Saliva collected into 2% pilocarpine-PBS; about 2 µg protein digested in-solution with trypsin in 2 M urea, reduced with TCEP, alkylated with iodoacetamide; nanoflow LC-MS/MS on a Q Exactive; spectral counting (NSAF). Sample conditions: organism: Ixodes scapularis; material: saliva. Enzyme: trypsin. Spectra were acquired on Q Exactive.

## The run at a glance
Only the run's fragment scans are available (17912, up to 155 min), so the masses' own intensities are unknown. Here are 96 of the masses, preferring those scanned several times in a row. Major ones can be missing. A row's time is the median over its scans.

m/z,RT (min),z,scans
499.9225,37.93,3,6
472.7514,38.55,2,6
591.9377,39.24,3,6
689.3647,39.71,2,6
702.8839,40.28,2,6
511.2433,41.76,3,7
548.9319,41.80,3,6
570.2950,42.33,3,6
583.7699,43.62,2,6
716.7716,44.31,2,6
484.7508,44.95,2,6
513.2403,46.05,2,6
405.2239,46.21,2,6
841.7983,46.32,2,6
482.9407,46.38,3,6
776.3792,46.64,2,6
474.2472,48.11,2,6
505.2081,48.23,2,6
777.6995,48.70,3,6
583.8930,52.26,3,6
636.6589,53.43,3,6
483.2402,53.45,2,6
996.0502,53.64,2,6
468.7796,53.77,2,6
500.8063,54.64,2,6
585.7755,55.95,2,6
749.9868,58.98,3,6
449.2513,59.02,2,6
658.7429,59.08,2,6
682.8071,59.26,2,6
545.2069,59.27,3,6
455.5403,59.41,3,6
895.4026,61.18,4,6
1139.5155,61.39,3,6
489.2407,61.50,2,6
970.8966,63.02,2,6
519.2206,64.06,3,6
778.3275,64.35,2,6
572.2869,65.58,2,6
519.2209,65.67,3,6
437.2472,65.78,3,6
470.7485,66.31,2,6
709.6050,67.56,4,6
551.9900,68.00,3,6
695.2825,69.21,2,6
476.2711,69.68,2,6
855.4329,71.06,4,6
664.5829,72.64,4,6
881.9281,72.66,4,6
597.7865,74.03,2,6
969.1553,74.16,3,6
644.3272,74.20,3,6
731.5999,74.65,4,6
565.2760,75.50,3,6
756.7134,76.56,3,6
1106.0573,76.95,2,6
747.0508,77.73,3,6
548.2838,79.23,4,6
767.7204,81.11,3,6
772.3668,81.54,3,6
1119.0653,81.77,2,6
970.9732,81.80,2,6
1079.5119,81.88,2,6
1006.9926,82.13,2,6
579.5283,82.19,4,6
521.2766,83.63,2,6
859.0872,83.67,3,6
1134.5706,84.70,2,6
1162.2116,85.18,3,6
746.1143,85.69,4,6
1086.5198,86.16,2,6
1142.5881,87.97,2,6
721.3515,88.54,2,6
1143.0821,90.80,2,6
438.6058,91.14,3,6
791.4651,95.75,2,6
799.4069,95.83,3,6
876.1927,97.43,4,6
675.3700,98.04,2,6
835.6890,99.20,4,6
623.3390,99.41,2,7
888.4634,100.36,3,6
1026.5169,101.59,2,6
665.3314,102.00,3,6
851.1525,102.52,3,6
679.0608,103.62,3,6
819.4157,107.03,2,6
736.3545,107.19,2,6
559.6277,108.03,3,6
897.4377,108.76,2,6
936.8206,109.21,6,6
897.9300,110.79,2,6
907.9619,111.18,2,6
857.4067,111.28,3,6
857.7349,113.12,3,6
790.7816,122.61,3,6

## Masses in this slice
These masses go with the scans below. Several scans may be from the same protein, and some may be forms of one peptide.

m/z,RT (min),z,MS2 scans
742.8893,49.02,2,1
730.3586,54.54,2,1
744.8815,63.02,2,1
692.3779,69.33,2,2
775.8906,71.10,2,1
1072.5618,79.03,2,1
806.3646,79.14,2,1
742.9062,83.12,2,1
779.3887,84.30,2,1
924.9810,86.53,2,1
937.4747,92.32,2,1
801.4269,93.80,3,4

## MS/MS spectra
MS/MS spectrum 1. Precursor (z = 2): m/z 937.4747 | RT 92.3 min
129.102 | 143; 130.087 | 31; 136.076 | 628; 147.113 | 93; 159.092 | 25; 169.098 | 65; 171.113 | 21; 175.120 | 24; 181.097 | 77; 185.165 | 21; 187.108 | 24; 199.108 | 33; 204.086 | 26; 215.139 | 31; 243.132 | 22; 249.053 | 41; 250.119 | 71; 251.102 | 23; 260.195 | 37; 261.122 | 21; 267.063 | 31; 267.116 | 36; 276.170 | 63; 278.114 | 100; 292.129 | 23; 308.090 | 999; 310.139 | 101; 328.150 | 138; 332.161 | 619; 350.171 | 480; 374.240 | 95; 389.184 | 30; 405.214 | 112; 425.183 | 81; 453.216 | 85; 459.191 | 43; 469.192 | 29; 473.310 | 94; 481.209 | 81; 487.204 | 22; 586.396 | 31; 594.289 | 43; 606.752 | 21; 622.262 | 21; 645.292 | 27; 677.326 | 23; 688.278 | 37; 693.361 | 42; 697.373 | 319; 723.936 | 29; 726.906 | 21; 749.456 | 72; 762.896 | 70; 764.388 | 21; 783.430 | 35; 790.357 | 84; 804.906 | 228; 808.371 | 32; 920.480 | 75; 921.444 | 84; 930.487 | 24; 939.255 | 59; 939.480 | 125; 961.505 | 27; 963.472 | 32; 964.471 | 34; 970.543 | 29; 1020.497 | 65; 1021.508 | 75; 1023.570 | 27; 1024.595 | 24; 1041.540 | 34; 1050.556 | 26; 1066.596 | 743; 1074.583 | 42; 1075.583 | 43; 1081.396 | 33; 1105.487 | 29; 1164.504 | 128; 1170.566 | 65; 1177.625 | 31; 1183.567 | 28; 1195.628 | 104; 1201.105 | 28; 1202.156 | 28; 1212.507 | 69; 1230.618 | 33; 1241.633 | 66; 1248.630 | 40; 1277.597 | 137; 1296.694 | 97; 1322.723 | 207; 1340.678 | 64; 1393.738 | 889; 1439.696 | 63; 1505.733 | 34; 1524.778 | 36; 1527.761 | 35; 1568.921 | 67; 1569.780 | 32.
Candidate: VSYMPTEPGYYIVNLK
Estimated confidence: secure, 99%
Close rivals: none
Source protein: Uncharacterized protein (IscW_ISCW022060, B7QB85)
Interpreted peaks:
1393.738	y12+
1066.596	y9+
136.076	Y immonium
332.161	b3-H2O+
350.171	b3+
697.373	y12++
129.102	y1-H2O+
328.150	internal PTE
1195.628	y10+
310.139	internal PTE-H2O
1296.694	y11+
374.240	y3+
473.310	y4+
147.113	y1+
453.216	a4+
481.209	b4+
181.097	internal PT-H2O
749.456	y6+
762.896	y13++
169.098	b2-H2O+
594.289	internal PGYYI
459.191	internal MPTE
693.361	internal PGYYIV
260.195	y2+
1524.778	y13+
199.108	internal PT
1177.625	y10-H2O+
586.396	y5+
130.087	y1-NH3+
645.292	internal PTEPGY
187.108	b2+
251.102	internal SY
171.113	internal PT-CO

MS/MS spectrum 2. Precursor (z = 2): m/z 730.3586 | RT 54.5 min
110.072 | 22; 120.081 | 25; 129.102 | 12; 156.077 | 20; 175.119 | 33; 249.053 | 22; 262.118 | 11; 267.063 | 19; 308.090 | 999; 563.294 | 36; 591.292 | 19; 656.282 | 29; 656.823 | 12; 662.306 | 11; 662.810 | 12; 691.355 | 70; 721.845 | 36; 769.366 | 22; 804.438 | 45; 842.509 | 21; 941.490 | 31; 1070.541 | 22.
Candidate: FNQEHIQGSPFR
Estimated confidence: secure, 99%
Close rivals: none
Source protein: Uncharacterized protein (IscW_ISCW022060, B7QB85)
Interpreted peaks:
691.355	y6+
804.438	y7+
721.845	precursor-NH3++
563.294	y5+
175.119	y1+
941.490	y8+
656.282	b5+
120.081	F immonium
769.366	b6+
110.072	H immonium
1070.541	y9+
591.292	y10-NH3++
656.823	y11++
262.118	b2+

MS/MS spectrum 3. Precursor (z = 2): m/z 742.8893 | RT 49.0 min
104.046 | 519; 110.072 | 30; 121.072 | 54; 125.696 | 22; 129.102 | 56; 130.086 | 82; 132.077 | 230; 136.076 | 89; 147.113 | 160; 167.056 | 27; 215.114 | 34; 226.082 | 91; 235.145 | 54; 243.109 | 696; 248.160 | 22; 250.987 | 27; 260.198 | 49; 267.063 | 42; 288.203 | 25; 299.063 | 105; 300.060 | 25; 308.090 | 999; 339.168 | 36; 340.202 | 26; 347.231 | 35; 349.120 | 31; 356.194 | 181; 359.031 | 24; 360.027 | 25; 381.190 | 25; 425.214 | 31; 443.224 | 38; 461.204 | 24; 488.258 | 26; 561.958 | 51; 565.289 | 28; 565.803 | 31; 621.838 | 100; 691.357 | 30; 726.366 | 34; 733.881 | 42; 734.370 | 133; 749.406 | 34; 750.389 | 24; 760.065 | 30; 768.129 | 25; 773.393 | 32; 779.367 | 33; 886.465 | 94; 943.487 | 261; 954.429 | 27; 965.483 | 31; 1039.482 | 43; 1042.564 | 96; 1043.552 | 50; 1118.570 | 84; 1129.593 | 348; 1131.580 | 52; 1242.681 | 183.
Candidate: NQISVGHSSEVSLK
Estimated confidence: secure, 99%
Close rivals: none
Source protein: Uncharacterized protein (IscW_ISCW022060, B7QB85)
Interpreted peaks:
243.109	b2+
1129.593	y11+
943.487	y9+
1242.681	y12+
356.194	b3+
147.113	y1+
734.370	precursor-NH3++
621.838	y12++
1042.564	y10+
886.465	y8+
226.082	b2-NH3+
130.086	y1-NH3+
129.102	y1-H2O+
260.198	y2+
1039.482	b10+
733.881	precursor-H2O++
443.224	b4+
339.168	b3-NH3+
347.231	y3+
215.114	a2+
749.406	y7+
425.214	b4-H2O+
110.072	H immonium
565.289	y11++
381.190	internal SVGH

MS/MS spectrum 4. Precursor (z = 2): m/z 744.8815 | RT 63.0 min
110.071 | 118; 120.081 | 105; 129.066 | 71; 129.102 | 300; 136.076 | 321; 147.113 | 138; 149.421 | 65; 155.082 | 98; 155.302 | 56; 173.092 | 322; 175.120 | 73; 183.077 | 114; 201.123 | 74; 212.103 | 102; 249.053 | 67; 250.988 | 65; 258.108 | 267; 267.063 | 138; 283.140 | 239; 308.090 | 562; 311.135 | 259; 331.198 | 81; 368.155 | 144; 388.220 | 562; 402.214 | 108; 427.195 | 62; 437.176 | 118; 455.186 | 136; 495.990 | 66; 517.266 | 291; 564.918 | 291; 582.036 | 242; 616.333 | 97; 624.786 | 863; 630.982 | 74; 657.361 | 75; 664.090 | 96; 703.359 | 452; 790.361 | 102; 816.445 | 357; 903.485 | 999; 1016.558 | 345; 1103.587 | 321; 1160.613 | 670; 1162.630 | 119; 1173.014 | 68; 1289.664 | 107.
Candidate: EAGAGSLSLSVEGPSK
Estimated confidence: secure, 99%
Close rivals: none
Source protein: Uncharacterized protein (IscW_ISCW022060, B7QB85)
Interpreted peaks:
903.485	y9+
1160.613	y12+
388.220	y4+
703.359	y7+
816.445	y8+
1016.558	y10+
173.092	a2+
1103.587	y11+
129.102	y1-H2O+
517.266	y5+
258.108	b3+
311.135	b4-H2O+
368.155	b5-H2O+
147.113	y1+
455.186	b6-H2O+
183.077	b2-H2O+
155.082	internal GP
616.333	y6+
331.198	y3+
201.123	internal SL
129.066	internal AG

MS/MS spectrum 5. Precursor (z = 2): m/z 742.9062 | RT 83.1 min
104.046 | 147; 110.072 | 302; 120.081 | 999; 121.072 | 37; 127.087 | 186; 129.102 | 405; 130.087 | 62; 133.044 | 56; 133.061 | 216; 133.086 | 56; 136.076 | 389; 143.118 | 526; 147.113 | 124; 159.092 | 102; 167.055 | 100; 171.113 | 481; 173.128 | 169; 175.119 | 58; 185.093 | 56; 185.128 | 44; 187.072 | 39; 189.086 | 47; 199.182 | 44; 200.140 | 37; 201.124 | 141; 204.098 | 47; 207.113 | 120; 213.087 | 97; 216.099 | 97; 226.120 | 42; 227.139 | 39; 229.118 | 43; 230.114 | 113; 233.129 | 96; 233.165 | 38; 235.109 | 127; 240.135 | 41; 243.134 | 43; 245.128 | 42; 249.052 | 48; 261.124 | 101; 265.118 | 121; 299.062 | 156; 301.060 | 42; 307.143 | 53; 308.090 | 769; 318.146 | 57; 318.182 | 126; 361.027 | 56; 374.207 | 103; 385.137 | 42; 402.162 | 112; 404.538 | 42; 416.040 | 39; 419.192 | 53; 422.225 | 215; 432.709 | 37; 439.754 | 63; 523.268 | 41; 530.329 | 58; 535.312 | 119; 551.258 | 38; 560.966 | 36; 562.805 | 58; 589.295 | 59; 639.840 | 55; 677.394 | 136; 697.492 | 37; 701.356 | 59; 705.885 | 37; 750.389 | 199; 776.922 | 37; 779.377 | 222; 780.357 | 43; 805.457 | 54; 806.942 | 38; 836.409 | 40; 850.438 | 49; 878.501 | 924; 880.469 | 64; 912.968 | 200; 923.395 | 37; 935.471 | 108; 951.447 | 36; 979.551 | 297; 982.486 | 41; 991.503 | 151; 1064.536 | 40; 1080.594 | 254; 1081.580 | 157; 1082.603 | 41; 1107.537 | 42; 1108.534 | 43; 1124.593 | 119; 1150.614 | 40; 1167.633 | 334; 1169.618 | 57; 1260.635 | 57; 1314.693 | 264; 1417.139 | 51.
Candidate: AVFSTTPFVISTSK
Estimated confidence: secure, 99%
Close rivals: none
Source protein: Complement C3/4/5 macroglobulin domain-containing protein (IscW_ISCW020813, B7PXL0)
Interpreted peaks:
120.081	F immonium
878.501	y8+
143.118	a2+
171.113	b2+
129.102	y1-H2O+
1167.633	y11+
979.551	y9+
1314.693	y12+
1080.594	y10+
422.225	y4+
318.182	b3+
147.113	y1+
535.312	y5+
439.754	y8++
130.087	y1-NH3+
589.295	b6-H2O+
1150.614	b11+

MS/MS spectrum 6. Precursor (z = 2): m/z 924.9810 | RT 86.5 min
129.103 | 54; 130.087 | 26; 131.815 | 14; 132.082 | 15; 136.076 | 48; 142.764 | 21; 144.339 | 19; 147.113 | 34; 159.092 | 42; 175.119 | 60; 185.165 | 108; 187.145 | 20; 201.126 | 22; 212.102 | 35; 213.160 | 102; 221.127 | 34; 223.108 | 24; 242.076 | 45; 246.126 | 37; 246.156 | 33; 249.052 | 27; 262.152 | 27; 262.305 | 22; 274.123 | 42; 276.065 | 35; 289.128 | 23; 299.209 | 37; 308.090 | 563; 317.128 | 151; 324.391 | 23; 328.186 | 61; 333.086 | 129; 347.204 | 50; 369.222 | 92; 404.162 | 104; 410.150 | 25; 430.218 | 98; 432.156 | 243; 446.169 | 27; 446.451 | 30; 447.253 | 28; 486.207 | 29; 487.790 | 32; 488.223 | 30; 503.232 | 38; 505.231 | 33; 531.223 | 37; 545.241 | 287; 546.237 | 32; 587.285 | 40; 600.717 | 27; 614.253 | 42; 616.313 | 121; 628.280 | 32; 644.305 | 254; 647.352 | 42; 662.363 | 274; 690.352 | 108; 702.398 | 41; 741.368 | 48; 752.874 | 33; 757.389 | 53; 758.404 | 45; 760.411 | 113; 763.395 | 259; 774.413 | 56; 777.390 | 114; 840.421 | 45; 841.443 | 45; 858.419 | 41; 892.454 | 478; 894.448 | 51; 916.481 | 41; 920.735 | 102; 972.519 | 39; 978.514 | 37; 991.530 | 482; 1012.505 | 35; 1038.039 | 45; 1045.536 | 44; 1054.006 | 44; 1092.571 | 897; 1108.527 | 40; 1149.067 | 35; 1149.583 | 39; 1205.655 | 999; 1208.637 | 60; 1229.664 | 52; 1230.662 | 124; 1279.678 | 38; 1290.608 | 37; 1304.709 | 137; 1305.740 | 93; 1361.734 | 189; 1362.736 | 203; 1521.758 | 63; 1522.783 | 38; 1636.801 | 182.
Candidate: IVDC[+57.0215]GVLTVETPFATAR
Estimated confidence: secure, 99%
Close rivals: none
Source protein: Peptidyl-prolyl cis-trans isomerase (IscW_ISCW011314, B7Q6L7)
Interpreted peaks:
1205.655	y11+
1092.571	y10+
991.530	y9+
892.454	y8+
545.241	b5+
662.363	y6+
644.305	b6+
432.156	internal VDC[+57.0215]G
1362.736	y13+ isotope
1361.734	y13+
1636.801	y15+
317.128	internal C[+57.0215]GV
1304.709	y12+
333.086	internal DC[+57.0215]G
616.313	a6+
185.165	a2+
213.160	b2+
1521.758	y14+
328.186	b3+
175.119	y1+
757.389	b7+
347.204	y3+
840.421	b8-H2O+
916.481	precursor-NH3++
276.065	internal DC[+57.0215]
752.874	y14-NH3++
246.156	y2+
488.223	b4+

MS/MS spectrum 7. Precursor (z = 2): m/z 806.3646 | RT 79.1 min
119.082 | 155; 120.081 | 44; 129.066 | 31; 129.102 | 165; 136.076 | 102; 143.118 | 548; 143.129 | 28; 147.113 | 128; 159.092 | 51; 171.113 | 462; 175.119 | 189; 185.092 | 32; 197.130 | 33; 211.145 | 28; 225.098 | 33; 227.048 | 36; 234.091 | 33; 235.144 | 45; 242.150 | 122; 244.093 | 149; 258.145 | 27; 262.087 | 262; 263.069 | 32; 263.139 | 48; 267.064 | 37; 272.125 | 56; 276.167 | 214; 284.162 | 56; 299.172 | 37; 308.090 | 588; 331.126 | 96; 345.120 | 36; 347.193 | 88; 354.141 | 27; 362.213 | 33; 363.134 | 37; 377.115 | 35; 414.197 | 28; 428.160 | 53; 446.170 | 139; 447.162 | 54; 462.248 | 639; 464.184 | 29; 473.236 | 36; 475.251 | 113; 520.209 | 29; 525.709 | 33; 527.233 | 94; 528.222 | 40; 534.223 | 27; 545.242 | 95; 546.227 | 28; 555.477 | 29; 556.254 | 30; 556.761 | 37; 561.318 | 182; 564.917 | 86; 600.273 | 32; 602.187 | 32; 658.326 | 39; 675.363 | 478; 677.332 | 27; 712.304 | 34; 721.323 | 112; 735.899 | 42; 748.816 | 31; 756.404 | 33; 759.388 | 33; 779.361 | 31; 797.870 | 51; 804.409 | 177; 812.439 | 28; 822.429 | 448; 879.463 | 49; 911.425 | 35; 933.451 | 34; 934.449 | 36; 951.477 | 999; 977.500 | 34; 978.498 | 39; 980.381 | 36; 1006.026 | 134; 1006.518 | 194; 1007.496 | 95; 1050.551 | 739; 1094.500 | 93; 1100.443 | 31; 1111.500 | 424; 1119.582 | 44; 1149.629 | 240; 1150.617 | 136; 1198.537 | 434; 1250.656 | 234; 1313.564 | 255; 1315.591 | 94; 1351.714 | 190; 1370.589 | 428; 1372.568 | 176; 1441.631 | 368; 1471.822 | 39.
Candidate: GIAGDSC[+57.0215]EFNVWTR
Estimated confidence: secure, 99%
Close rivals: none
Source protein: Uncharacterized protein (IscW_ISCW022060, B7QB85)
Interpreted peaks:
951.477	y7+
462.248	y3+
143.118	a2+
675.363	y5+
171.113	b2+
822.429	y6+
1198.537	y9+
1370.589	y11+
1111.500	y8+
1441.631	y12+
1313.564	y10+
276.167	y2+
175.119	y1+
561.318	y4+
804.409	y6-H2O+
244.093	internal AGD
242.150	b3+
721.323	y12++
331.126	internal AGDS
159.092	W immonium
120.081	F immonium
658.326	y5-NH3+
556.761	y8++ isotope
299.172	b4+
934.449	y7-NH3+
377.115	internal SC[+57.0215]E
712.304	y12-H2O++
933.451	y7-H2O+
129.066	internal AG
556.254	y8++
414.197	b5+

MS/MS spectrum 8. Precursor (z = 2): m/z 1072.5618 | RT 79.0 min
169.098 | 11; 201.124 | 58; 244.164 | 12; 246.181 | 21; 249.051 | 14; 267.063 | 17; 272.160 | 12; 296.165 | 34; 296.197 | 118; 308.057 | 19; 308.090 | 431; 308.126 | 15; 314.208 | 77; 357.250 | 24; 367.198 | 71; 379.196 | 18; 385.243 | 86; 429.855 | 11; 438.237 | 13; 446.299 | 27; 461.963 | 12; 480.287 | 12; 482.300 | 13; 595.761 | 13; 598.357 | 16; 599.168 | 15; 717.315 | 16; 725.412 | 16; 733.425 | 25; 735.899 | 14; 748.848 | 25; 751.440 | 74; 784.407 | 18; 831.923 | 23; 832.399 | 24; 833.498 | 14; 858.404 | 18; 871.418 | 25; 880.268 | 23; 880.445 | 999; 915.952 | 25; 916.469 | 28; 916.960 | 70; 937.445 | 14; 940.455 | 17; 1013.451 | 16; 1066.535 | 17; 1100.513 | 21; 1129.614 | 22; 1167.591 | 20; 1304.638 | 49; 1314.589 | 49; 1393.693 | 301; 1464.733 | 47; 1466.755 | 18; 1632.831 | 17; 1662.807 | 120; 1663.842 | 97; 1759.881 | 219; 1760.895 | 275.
Candidate: LSIAPPTAPETSSMTVDTVVK
Estimated confidence: secure, 99%
Close rivals: none
Source protein: Uncharacterized protein (IscW_ISCW022060, B7QB85)
Interpreted peaks:
880.445	y17++
1393.693	y13+
1760.895	y17+ isotope
1759.881	y17+
1662.807	y16+
296.197	b3-H2O+
385.243	b4+
314.208	b3+
751.440	b8+
367.198	internal APPT
201.124	b2+
1464.733	y14+
446.299	y4+
733.425	b8-H2O+
915.952	y18++
357.250	a4+
831.923	y16++
246.181	y2+
1167.591	y11+
1066.535	y10+
482.300	b5+
272.160	internal SIA
169.098	internal AP

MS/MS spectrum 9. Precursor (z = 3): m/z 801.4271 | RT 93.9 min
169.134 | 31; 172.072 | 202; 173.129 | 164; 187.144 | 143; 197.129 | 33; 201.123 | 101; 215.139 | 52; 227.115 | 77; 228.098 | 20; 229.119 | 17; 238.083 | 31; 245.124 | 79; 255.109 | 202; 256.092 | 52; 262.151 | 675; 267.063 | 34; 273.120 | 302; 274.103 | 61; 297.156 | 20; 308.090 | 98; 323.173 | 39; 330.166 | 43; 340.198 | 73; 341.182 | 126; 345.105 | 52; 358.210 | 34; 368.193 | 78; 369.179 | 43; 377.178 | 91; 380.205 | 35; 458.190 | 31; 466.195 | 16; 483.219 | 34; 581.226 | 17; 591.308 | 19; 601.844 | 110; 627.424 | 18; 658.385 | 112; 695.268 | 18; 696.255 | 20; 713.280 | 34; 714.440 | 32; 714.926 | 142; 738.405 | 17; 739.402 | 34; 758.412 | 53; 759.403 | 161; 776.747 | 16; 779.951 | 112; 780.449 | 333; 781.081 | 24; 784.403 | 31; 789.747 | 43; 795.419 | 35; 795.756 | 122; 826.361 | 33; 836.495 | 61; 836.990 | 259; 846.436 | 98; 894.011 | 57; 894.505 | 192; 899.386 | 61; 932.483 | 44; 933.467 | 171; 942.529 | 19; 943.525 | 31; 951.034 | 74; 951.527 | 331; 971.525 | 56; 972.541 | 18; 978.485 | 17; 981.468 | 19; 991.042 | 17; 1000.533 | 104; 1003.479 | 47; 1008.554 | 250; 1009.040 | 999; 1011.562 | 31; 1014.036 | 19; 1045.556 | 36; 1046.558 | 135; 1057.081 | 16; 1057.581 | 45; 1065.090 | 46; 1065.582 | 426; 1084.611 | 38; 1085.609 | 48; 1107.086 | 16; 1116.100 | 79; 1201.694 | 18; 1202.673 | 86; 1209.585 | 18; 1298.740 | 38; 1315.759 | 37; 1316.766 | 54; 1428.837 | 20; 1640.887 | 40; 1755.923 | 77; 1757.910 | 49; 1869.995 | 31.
Candidate: no reliable match

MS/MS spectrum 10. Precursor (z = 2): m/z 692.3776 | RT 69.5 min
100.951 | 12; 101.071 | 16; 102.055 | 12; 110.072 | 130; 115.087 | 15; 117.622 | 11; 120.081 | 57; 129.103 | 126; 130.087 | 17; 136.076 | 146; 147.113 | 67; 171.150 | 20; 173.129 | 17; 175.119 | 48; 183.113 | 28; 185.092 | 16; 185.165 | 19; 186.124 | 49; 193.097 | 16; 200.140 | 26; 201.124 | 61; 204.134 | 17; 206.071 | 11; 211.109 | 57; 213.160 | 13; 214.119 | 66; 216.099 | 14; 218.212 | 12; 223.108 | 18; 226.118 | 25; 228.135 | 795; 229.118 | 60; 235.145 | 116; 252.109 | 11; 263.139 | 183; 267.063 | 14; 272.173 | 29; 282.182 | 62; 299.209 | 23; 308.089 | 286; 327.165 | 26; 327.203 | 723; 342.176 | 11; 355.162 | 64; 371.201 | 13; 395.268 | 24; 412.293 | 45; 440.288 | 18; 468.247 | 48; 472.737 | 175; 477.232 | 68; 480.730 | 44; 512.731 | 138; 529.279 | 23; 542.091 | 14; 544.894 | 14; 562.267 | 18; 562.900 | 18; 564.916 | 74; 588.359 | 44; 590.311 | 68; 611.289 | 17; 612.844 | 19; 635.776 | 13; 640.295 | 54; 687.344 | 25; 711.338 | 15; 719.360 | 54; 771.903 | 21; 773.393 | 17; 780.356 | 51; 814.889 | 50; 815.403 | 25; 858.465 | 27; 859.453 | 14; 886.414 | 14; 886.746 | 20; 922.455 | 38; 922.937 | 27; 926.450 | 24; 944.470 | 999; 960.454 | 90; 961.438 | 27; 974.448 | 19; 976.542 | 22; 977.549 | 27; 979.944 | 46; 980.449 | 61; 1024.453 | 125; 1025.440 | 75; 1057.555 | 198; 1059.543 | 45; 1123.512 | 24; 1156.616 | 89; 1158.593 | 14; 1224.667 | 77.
Candidate: INVLPQEIGDASK
Estimated confidence: secure, 99%
Close rivals: none
Source protein: Uncharacterized protein (IscW_ISCW022060, B7QB85)
Interpreted peaks:
944.470	y9+
228.135	b2+
327.203	b3+
1057.555	y10+
472.737	y9++
129.103	y1-H2O+
1156.616	y11+
590.311	y6+
477.232	y5+
147.113	y1+
214.119	internal NV
355.162	internal PQE
211.109	b2-NH3+
640.295	internal PQEIGD
719.360	y7+
186.124	internal NV-CO
468.247	internal LPQE
412.293	a4+
200.140	a2+
226.118	internal PQ
926.450	y9-H2O+
529.279	y10++
299.209	a3+
185.165	internal VL-CO
440.288	b4+
130.087	y1-NH3+
101.071	Q immonium
213.160	internal VL
102.055	E immonium

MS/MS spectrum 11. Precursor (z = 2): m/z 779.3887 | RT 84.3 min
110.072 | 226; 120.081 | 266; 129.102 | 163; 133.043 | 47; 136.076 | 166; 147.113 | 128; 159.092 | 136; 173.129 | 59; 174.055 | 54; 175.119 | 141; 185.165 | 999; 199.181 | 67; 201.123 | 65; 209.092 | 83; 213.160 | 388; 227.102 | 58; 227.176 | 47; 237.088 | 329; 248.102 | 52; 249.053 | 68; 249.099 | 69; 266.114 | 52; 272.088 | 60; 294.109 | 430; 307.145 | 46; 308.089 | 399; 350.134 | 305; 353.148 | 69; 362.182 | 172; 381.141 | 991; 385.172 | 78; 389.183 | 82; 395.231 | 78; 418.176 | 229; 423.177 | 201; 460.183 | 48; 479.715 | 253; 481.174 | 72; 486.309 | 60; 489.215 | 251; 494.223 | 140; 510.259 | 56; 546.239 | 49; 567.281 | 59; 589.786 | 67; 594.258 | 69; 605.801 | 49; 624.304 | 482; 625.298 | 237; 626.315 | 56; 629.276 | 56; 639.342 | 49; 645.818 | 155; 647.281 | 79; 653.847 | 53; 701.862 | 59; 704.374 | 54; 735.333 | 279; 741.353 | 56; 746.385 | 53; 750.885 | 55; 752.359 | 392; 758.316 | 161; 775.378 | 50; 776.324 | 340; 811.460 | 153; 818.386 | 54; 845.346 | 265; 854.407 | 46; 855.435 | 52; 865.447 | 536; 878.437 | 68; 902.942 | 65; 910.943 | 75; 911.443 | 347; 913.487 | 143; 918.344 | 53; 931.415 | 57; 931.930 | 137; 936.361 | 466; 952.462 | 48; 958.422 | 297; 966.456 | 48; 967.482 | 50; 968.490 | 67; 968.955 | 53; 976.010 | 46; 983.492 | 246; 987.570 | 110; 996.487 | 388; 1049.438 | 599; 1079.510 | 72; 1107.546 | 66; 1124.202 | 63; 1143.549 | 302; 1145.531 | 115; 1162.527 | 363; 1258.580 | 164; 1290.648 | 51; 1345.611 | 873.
Candidate: VISDFMIQGGDFTK
Estimated confidence: secure, 99%
Close rivals: none
Source protein: Peptidyl-prolyl cis-trans isomerase (IscW_ISCW011314, B7Q6L7)
Interpreted peaks:
185.165	a2+
1345.611	y12+
865.447	y8+
624.304	y6+
752.359	y7+
996.487	y9+
213.160	b2+
350.134	internal SDF
1143.549	y10+
735.333	y7-NH3+
120.081	F immonium
1258.580	y11+
129.102	y1-H2O+
147.113	y1+
1145.531	b11-H2O+
395.231	y3+
481.174	internal SDFM
567.281	y5+
510.259	y4+

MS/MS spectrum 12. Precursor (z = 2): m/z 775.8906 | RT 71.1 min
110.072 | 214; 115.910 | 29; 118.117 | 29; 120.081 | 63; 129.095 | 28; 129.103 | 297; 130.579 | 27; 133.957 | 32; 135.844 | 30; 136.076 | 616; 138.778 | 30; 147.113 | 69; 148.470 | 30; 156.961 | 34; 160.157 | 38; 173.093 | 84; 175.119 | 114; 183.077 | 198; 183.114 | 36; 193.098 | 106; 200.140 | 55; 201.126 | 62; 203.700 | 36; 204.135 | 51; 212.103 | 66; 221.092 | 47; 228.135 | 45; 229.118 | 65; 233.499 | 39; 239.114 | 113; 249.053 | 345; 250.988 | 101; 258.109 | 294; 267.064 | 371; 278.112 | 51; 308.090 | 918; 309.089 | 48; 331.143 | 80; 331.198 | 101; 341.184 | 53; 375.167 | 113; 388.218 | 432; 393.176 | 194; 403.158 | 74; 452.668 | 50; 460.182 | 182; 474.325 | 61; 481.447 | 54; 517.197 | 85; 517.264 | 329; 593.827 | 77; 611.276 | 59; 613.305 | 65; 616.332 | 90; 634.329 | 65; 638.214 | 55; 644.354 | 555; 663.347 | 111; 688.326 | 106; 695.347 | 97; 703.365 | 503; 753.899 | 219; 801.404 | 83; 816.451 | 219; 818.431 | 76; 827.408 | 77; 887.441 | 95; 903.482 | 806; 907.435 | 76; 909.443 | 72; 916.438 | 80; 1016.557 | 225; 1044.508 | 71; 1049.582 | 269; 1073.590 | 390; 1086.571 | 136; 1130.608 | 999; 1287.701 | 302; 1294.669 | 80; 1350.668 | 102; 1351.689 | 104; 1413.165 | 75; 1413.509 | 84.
Candidate: EAGYGGLSLSVEGPSK
Estimated confidence: secure, 99%
Close rivals: none
Source protein: Uncharacterized protein (IscW_ISCW022060, B7QB85)
Interpreted peaks:
1130.608	y12+
903.482	y9+
136.076	Y immonium
703.365	y7+
388.218	y4+
1073.590	y11+
517.264	y5+
129.103	y1-H2O+
258.109	b3+
1016.557	y10+
816.451	y8+
183.077	b2-H2O+
460.182	b5-H2O+
193.098	internal GY-CO
331.198	y3+
616.332	y6+
173.093	a2+
403.158	b4-H2O+
147.113	y1+
229.118	internal VE
201.126	internal LS
278.112	internal GYG
221.092	internal GY
228.135	internal GGL
183.114	internal LS-H2O

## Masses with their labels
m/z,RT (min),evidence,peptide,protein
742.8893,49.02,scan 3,NQISVGHSSEVSLK,Uncharacterized protein (B7QB85)
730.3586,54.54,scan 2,FNQEHIQGSPFR,Uncharacterized protein (B7QB85)
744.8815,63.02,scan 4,EAGAGSLSLSVEGPSK,Uncharacterized protein (B7QB85)
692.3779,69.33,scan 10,INVLPQEIGDASK,Uncharacterized protein (B7QB85)
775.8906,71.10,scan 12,EAGYGGLSLSVEGPSK,Uncharacterized protein (B7QB85)
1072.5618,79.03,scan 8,LSIAPPTAPETSSMTVDTVVK,Uncharacterized protein (B7QB85)
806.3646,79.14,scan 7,GIAGDSC[+57.0215]EFNVWTR,Uncharacterized protein (B7QB85)
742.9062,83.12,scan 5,AVFSTTPFVISTSK,Complement C3/4/5 macroglobulin domain-containing protein (B7PXL0)
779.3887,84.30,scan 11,VISDFMIQGGDFTK,Peptidyl-prolyl cis-trans isomerase (B7Q6L7)
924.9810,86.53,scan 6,IVDC[+57.0215]GVLTVETPFATAR,Peptidyl-prolyl cis-trans isomerase (B7Q6L7)
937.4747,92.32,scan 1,VSYMPTEPGYYIVNLK,Uncharacterized protein (B7QB85)
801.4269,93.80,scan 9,unknown,-

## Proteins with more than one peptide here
- Scans 1, 2, 3, 4, 7, 8, 10 and 12: 8 peptides of Uncharacterized protein (IscW_ISCW022060, B7QB85). These scans cover residues 37-48, 151-164, 227-239, 264-279, 294-309, 443-472 and 708-728 of its 834 residues.
- Scans 6 and 11: 2 peptides of Peptidyl-prolyl cis-trans isomerase (IscW_ISCW011314, B7Q6L7). These scans cover residues 84-97 and 187-203 of its 208 residues.